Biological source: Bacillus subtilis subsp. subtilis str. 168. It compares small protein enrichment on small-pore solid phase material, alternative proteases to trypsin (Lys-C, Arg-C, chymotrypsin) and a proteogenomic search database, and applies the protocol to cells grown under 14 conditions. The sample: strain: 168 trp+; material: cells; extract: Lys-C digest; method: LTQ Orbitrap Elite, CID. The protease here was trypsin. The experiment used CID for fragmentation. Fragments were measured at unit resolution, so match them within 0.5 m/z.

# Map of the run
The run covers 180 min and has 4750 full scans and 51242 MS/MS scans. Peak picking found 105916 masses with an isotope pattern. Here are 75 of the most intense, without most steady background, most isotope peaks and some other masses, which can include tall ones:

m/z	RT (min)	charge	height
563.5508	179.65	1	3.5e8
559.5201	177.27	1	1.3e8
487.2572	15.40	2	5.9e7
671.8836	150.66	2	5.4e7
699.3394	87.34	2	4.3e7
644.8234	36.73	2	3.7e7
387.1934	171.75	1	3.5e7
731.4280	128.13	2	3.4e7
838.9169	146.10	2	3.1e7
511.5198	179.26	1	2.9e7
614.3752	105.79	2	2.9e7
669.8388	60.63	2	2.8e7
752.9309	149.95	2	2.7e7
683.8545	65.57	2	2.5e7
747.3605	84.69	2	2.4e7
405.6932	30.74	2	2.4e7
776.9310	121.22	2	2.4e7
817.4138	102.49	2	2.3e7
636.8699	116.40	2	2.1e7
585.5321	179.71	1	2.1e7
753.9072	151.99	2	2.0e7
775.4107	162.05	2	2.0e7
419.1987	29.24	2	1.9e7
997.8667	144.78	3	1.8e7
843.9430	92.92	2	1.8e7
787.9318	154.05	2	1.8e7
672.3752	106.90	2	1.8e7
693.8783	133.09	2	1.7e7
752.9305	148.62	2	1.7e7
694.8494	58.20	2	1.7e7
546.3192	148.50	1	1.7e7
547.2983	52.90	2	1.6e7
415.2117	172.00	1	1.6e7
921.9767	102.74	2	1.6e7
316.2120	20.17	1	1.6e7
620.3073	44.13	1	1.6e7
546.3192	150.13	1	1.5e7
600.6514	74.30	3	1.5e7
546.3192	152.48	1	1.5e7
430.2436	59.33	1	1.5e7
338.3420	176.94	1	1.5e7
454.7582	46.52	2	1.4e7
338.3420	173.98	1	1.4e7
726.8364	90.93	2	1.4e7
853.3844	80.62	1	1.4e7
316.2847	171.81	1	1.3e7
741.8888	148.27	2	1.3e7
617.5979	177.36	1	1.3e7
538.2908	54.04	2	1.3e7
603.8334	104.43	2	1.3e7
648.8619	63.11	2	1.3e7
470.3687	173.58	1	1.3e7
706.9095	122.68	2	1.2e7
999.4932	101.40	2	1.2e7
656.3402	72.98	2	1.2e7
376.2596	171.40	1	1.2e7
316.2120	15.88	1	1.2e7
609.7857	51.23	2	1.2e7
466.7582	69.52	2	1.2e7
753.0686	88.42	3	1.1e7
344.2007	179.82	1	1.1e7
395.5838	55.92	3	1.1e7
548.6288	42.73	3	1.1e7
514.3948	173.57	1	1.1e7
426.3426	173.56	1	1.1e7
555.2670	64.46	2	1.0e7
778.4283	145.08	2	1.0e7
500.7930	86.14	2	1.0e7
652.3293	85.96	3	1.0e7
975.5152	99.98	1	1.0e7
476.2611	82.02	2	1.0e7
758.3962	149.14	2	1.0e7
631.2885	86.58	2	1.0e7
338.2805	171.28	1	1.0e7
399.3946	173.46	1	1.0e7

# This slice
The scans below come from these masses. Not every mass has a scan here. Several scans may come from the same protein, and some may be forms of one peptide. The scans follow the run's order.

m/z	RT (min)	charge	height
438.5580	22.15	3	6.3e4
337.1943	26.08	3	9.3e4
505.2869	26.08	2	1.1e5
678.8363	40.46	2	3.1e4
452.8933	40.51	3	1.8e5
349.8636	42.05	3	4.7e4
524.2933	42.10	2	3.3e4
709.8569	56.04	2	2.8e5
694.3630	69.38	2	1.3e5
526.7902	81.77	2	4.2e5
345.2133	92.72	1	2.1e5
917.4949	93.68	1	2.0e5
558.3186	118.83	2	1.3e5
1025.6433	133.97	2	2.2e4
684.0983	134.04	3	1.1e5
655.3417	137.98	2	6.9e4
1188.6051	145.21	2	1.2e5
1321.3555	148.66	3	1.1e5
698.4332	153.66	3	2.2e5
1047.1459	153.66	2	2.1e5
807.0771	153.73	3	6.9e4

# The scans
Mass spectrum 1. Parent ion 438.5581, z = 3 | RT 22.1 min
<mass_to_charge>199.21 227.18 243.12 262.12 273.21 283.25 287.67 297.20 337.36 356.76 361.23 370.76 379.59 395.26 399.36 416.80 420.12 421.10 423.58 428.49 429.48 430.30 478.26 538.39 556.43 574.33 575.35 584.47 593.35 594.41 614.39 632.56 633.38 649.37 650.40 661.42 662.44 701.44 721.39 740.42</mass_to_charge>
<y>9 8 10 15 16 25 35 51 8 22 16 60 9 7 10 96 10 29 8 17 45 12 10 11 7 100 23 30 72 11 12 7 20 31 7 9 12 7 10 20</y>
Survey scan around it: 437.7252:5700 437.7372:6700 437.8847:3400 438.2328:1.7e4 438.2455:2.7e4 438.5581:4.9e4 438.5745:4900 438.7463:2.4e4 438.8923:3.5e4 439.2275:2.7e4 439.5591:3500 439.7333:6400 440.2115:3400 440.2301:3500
Possible identities: {"RIEGHFPGASDK": 0.99}
Fragment annotation:
y2	262.12
y4	420.12
y6	574.33
y6²⁺	287.67
y7	721.39
y7²⁺	361.23
y8²⁺	429.48
b3	399.36
b5	593.35
b5²⁺	297.20
b6	740.42
b6²⁺	370.76
b11²⁺	584.47
y6-H2O	556.43
y6 isotope	575.35
b5 isotope	594.41

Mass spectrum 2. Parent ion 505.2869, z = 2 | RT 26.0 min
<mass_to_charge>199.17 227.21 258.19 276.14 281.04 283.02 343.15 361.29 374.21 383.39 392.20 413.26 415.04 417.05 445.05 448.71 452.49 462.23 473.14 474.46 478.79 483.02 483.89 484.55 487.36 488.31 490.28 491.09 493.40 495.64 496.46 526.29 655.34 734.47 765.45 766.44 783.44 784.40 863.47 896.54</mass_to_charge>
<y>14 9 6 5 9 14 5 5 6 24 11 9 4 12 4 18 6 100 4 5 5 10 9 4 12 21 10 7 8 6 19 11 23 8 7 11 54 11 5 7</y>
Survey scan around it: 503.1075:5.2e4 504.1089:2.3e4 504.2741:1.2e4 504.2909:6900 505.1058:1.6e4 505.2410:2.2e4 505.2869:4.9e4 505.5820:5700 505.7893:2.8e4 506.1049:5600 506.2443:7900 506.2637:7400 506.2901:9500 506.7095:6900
Possible identities: {"ILQELHEK": 0.99}
Fragment annotation:
y2	276.14
y3	413.26
y4	526.29
y5	655.34
y6	783.44
y6²⁺	392.20
y7	896.54
y7²⁺	448.71
b2	227.21
b6	734.47
b7	863.47
y2-H2O	258.19
y6-H2O	765.45
y6-NH3	766.44
y6-H2O²⁺	383.39
a2	199.17
precursor-H2O²⁺	496.46
y6 isotope	784.40

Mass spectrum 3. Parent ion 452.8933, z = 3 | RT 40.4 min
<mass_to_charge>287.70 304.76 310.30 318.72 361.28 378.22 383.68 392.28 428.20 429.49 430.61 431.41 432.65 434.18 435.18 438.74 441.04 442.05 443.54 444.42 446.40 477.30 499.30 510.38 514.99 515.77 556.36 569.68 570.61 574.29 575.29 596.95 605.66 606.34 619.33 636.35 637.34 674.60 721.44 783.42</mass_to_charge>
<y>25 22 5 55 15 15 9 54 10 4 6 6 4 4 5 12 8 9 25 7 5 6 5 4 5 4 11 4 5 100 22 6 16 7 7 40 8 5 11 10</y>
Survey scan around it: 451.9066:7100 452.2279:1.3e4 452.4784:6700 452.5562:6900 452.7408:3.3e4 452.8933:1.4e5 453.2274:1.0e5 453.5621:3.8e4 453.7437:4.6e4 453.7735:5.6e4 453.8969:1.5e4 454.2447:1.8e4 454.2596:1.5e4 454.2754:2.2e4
Relative to scan 1, the neutral mass is about 43.01 Da heavier. The peaks in common include that scan's y6, y6²⁺, y7 and y7²⁺. Moved by the same mass, divided by the ion's charge: that scan's b5 to 636.35, b5²⁺ to 318.72, b6 to 783.42, b6²⁺ to 392.28, b11²⁺ to 605.66.
Possible identities: {"[+43.0058]-RIEGHFPGASDK": 0.85}
Fragment annotation:
y5	477.30
y6	574.29
y6²⁺	287.70
y7	721.44
y7²⁺	361.28
b4	499.30
b5	636.35
b5²⁺	318.72
b6	783.42
b6²⁺	392.28
b11²⁺	605.66
b5-NH3	619.33
b6-NH3²⁺ or b6-H2O²⁺	383.68
y6 isotope	575.29
b5 isotope	637.34

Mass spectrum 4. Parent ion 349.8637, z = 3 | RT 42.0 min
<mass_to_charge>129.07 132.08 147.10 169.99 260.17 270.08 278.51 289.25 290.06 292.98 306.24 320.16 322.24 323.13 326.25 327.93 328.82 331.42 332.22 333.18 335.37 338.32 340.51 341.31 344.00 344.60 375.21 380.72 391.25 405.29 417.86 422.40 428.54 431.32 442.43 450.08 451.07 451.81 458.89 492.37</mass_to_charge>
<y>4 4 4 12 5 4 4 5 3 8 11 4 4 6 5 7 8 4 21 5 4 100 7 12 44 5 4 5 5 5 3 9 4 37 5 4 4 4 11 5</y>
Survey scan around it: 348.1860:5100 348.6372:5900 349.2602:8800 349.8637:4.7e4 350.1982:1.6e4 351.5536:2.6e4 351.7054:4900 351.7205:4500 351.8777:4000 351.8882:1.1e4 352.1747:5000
Possible identities: {"WRVNTMIK": 0.99}
Fragment annotation:
y1	147.10
y2	260.17
y3	391.25
y4	492.37
y7²⁺	431.32
y7-H2O²⁺	422.40
precursor-H2O³⁺	344.00

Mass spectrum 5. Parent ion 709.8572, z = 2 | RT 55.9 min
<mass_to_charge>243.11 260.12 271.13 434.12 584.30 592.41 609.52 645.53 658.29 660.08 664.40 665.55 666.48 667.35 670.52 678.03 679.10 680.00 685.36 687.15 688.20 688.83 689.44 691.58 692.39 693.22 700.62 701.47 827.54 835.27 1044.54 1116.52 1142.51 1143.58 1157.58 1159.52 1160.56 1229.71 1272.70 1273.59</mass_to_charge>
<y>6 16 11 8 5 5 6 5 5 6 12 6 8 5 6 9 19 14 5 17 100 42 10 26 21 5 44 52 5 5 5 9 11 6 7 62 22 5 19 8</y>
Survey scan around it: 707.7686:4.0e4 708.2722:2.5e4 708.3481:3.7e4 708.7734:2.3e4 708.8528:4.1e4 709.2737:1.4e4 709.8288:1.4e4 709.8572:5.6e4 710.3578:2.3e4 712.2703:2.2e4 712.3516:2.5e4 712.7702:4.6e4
Possible identities: {"[+43.0058]-GTILRENGC[+57.0215]DLK": 0.85}
Fragment annotation:
y2	260.12
y5	592.41
y7	835.27
y10²⁺	609.52
y11²⁺	660.08
b5	584.30
b7	827.54
b9	1044.54
b10	1159.52
b11	1272.70
y2-NH3	243.11
b10-NH3	1142.51
a6	685.36
precursor-H2O²⁺	700.62
b10-NH3 isotope	1143.58
b10 isotope	1160.56
b11 isotope	1273.59

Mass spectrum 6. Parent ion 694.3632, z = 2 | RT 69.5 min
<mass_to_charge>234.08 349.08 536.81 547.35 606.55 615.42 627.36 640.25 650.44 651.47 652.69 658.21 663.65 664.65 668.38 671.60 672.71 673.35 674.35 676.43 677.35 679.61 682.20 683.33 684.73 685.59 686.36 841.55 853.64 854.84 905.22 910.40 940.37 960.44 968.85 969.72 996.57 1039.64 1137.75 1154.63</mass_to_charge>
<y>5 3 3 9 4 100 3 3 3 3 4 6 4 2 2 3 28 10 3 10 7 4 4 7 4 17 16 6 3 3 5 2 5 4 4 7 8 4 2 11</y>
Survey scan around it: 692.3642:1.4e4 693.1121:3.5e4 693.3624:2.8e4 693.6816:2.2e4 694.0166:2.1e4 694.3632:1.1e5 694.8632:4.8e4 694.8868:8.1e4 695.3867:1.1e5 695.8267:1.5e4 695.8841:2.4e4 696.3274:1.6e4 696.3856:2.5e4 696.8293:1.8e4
Possible identities: {"[+43.0058]-DIRAQVDVVDSK": 0.85}
Fragment annotation:
y2	234.08
y3	349.08
y5	547.35
y9	960.44
y11²⁺	615.42
b5	627.36
b7	841.55
b8	940.37
b9	1039.64
b10	1154.63
precursor-H2O²⁺	685.59

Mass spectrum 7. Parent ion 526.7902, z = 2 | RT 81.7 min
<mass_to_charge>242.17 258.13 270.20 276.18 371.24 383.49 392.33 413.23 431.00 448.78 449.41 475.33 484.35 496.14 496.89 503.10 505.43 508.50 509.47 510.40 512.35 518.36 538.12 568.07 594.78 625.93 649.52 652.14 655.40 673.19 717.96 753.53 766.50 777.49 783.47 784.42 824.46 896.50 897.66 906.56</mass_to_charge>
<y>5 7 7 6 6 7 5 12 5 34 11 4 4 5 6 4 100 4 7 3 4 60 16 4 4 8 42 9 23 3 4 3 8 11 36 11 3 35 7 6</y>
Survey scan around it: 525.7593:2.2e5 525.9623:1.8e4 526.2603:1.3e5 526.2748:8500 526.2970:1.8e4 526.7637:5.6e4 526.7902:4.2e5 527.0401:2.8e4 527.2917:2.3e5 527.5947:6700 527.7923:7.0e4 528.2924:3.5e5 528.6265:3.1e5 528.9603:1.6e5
Compared with scan 2, the neutral mass is about 43.01 Da heavier. Shared peaks include that scan's y2, y3, y5, y6, y6²⁺, y7 and y7²⁺. Shifted by that mass: scan 2's b2 to 270.20, b6 to 777.49, b7 to 906.56.
Possible identities: {"[+43.0058]-ILQELHEK": 0.70}
Fragment annotation:
y2	276.18
y3	413.23
y5	655.40
y6	783.47
y6²⁺	392.33
y7	896.50
y7²⁺	448.78
b2	270.20
b6	777.49
b7	906.56
y2-H2O	258.13
y6-NH3	766.50
a2	242.17
y6 isotope	784.42
y7 isotope	897.66

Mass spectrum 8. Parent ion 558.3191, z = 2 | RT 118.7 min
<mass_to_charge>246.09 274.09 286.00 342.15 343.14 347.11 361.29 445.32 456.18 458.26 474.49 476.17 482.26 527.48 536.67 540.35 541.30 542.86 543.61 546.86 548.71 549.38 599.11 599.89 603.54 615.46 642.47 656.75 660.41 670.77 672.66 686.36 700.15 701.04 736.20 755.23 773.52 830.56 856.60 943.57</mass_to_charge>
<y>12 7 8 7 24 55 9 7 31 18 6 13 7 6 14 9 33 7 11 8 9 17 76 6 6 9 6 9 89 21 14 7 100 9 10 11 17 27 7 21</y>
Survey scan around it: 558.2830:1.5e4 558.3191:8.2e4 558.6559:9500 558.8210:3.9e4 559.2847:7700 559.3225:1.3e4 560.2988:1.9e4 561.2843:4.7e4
Possible identities: {"[+43.0058]-ELGIGEITLK": 0.85}
Fragment annotation:
y3	361.29
y4	474.49
y5	603.54
y6	660.41
y7	773.52
y8	830.56
y9	943.57
b2	286.00
b3	343.14
b4	456.18
b8	856.60
precursor-H2O²⁺	549.38

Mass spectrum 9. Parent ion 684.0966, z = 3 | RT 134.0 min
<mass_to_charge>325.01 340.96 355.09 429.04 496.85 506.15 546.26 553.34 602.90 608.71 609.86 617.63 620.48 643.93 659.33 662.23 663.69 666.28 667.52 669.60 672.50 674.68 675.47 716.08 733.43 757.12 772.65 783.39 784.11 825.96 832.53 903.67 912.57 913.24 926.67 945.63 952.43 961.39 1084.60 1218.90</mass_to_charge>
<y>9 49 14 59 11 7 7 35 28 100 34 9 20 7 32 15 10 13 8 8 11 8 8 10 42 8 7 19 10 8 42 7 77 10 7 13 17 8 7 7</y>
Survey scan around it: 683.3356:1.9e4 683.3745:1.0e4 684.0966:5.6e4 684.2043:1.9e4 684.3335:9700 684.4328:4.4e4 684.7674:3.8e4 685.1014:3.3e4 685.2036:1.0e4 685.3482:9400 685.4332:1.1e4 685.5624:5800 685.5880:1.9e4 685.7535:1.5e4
Possible identities: {"LLPTLLLRNALVLNPYVK": 0.99}
Fragment annotation:
y4	506.15
y5	620.48
y6	733.43
y7	832.53
y8	945.63
y11²⁺	643.93
y13²⁺	757.12
y16²⁺	912.57
y16³⁺	608.71
b10²⁺	553.34
b11	1218.90
b12²⁺	659.33
b13²⁺	716.08
b17²⁺	952.43

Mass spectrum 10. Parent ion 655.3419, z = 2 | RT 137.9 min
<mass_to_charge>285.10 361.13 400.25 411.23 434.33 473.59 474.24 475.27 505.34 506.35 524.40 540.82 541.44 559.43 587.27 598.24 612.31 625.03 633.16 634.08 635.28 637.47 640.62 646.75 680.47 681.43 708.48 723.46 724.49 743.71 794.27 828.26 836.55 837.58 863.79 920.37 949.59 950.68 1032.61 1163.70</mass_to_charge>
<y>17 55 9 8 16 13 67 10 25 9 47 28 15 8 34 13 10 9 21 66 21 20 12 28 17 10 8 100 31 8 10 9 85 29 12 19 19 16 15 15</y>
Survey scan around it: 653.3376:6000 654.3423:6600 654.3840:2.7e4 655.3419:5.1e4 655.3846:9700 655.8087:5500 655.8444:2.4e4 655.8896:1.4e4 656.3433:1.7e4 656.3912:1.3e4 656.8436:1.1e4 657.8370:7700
Possible identities: {"[+43.0058]-ADMLLAFARMK": 0.90}
Fragment annotation:
y3	434.33
y4	505.34
y6	723.46
y7	836.55
y8	949.59
y9²⁺	540.82
b3	361.13
b4	474.24
b5	587.27
b9	1032.61
b10	1163.70
a5	559.43
b4 isotope	475.27
y4 isotope	506.35
y6 isotope	724.49
y7 isotope	837.58

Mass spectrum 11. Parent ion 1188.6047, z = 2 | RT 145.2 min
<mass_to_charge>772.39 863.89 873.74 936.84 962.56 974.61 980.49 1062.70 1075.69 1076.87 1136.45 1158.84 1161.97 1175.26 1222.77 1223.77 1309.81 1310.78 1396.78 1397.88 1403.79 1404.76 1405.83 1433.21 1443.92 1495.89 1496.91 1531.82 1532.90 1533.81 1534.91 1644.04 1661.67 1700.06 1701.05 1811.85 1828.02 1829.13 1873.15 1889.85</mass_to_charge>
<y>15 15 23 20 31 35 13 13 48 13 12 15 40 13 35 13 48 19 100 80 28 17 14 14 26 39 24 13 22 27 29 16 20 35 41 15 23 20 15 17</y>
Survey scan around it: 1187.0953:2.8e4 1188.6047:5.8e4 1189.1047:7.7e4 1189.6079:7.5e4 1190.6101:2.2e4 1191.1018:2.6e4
Possible identities: {"GFASSVQGFVSSFTTTGDIVAIGK": 0.99}
Fragment annotation:
y8	772.39
y9	873.74
y10	974.61
y11	1075.69
y12	1222.77
y13	1309.81
y14	1396.78
y15	1495.89
y17	1700.06
y18	1828.02
b10	980.49
b19	1889.85
b10-H2O	962.56
y11 isotope	1076.87
y12 isotope	1223.77
y13 isotope	1310.78
y14 isotope	1397.88
y15 isotope	1496.91
y17 isotope	1701.05
y18 isotope	1829.13

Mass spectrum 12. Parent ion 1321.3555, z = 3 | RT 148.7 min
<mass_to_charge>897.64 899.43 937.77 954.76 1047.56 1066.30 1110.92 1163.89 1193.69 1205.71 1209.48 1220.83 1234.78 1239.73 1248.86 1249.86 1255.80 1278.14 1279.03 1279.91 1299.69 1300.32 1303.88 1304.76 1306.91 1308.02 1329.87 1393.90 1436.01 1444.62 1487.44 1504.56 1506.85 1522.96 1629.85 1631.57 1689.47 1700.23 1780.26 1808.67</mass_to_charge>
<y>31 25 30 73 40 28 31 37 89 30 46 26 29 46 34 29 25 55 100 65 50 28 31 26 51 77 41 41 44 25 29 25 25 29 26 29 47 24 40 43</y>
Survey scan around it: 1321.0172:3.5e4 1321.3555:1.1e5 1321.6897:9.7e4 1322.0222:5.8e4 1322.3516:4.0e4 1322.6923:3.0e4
Possible identities: {"YYQMDDYLGVVGPGRLASLN[+0.9840]ILEDPLNPNPVTVLSK": 0.80, "YYQMDDYLGVVGPGRLASLNILEDPLNPNPVTVLSK picked at isotope +1": 0.05}
Deamidation and a 13C precursor both add about 1 Da.
Fragment annotation, taking the likeliest candidate:
y9	954.76
y12	1279.03
y13	1393.90
y14	1522.96
y28²⁺	1436.01
y31²⁺	1631.57
b22²⁺	1220.83
b33²⁺	1808.67

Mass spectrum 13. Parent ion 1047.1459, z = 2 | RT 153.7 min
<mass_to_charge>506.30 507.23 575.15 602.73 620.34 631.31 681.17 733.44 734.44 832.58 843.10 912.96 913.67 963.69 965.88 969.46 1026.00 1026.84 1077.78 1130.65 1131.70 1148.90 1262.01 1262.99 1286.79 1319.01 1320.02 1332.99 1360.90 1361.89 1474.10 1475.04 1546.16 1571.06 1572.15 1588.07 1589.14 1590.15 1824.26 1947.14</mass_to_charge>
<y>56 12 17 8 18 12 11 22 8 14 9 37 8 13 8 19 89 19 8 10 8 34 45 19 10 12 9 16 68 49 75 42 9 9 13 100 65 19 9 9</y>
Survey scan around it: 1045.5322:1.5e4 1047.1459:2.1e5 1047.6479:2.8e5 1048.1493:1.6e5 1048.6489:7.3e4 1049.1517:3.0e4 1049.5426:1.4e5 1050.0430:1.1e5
Relative to scan 9, the neutral mass is about 43.01 Da heavier. The peaks in common include that scan's y4, y5, y6, y7 and y16²⁺. Shifted by that mass, divided by the ion's charge: scan 9's b10²⁺ to 575.15, b11 to 1262.01, b12²⁺ to 681.17.
Possible identities: {"[+43.0058]-LLPTLLLRNALVLNPYVK": 0.85}
Fragment annotation:
y4	506.30
y5	620.34
y6	733.44
y7	832.58
y10	1130.65
y11	1286.79
y16	1824.26
y16²⁺	912.96
y17²⁺	969.46
b8	963.69
b9	1077.78
b10	1148.90
b10²⁺	575.15
b11	1262.01
b12	1360.90
b12²⁺	681.17
b13	1474.10
b14	1588.07
b15²⁺	843.10
b17	1947.14
b14-NH3	1571.06
y4 isotope	507.23
y6 isotope	734.44
y10 isotope	1131.70
b11 isotope	1262.99
b12 isotope	1361.89
b13 isotope	1475.04
b14 isotope	1589.14

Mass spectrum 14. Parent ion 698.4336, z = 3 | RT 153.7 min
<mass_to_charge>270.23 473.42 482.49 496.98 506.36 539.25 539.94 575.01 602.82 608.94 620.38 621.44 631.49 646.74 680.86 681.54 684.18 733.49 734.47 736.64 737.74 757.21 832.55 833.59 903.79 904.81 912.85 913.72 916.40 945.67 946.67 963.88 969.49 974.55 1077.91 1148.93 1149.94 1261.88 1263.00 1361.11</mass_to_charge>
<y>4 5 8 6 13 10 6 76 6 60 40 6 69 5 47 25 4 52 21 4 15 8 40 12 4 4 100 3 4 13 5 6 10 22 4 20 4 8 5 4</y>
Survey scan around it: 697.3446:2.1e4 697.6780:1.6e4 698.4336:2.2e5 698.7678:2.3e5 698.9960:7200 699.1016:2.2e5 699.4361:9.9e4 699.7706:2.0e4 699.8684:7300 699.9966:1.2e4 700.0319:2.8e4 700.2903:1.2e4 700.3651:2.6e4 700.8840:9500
Same neutral mass as scan 13, at another charge and at about the same time. Recurring here: that scan's b12, b12²⁺, y4, y5, y6, y7, y16²⁺ and y17²⁺.
Possible identities: {"[+43.0058]-LLPTLLLRNALVLNPYVK": 0.60}
Fragment annotation:
y4	506.36
y5	620.38
y6	733.49
y7	832.55
y8	945.67
y13²⁺	757.21
y16²⁺	912.85
y16³⁺	608.94
y17²⁺	969.49
y17³⁺	646.74
b2	270.23
b8	963.88
b8²⁺	482.49
b9	1077.91
b9²⁺	539.25
b10	1148.93
b10²⁺	575.01
b11	1261.88
b11²⁺	631.49
b12	1361.11
b12²⁺	680.86
b13²⁺	737.74
b17²⁺	974.55
y16-H2O²⁺	903.79
y5 isotope	621.44
y6 isotope	734.47
y7 isotope	833.59
b10 isotope	1149.94
b11 isotope	1263.00

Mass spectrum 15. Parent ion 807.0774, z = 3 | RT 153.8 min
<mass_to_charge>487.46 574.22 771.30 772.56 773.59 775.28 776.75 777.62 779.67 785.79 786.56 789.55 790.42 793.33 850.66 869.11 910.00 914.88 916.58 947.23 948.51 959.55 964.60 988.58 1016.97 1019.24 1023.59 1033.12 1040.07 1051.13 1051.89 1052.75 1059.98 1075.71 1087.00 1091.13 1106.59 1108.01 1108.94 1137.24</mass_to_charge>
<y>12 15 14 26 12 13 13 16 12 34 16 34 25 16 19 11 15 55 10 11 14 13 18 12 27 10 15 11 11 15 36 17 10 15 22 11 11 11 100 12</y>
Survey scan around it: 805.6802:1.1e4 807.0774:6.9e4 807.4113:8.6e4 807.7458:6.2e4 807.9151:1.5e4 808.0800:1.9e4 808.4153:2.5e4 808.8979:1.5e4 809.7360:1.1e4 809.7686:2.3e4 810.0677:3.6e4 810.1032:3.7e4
Possible identities: {"[+43.0058]-GFASSVQGFVSSFTTTGDIVAIGK": 0.25}
Fragment annotation:
y5	487.46
y8	772.56
y11	1075.71
y17²⁺	850.66
y18²⁺	914.88
y21²⁺	1051.13
y22²⁺	1087.00
b8	777.62
b10	1023.59
b20²⁺	1016.97
b22²⁺	1108.94
b23²⁺	1137.24
y8 isotope	773.59

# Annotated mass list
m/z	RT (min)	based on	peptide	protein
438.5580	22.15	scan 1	RIEGHFPGASDK	yerA
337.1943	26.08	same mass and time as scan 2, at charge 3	ILQELHEK	yerA
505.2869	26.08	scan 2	ILQELHEK	yerA
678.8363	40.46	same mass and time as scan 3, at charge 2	[+43.0058]-RIEGHFPGASDK	yerA
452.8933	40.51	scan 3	[+43.0058]-RIEGHFPGASDK	yerA
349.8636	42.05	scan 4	WRVNTMIK	yerA
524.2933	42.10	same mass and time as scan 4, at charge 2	WRVNTMIK	yerA
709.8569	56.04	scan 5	[+43.0058]-GTILRENGC[+57.0215]DLK	yerA
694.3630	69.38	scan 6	[+43.0058]-DIRAQVDVVDSK	yerA
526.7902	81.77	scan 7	[+43.0058]-ILQELHEK (uncertain)	yerA, if the peptide is right
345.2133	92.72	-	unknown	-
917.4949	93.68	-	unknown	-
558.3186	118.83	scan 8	[+43.0058]-ELGIGEITLK	ydcI
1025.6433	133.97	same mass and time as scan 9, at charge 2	LLPTLLLRNALVLNPYVK	yerA
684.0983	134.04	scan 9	LLPTLLLRNALVLNPYVK	yerA
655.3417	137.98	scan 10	[+43.0058]-ADMLLAFARMK	yerA
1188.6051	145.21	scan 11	GFASSVQGFVSSFTTTGDIVAIGK	yerA
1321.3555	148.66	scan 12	YYQMDDYLGVVGPGRLASLN[+0.9840]ILEDPLNPNPVTVLSK (uncertain)	yerA
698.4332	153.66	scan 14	[+43.0058]-LLPTLLLRNALVLNPYVK (uncertain)	yerA, if the peptide is right
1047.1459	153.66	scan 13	[+43.0058]-LLPTLLLRNALVLNPYVK	yerA
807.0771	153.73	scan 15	[+43.0058]-GFASSVQGFVSSFTTTGDIVAIGK (only a guess)	yerA, if the peptide is right

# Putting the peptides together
- Scans 1, 2, 3, 4, 5, 6, 9, 10, 11, 12 and 13: 9 peptides of Putative adenine deaminase YerA (yerA, O34909). These scans cover residues 12-41, 206-217, 263-270, 323-370, 444-475 and 478-488 of its 580 residues. Scans 7, 14 and 15 may belong here too.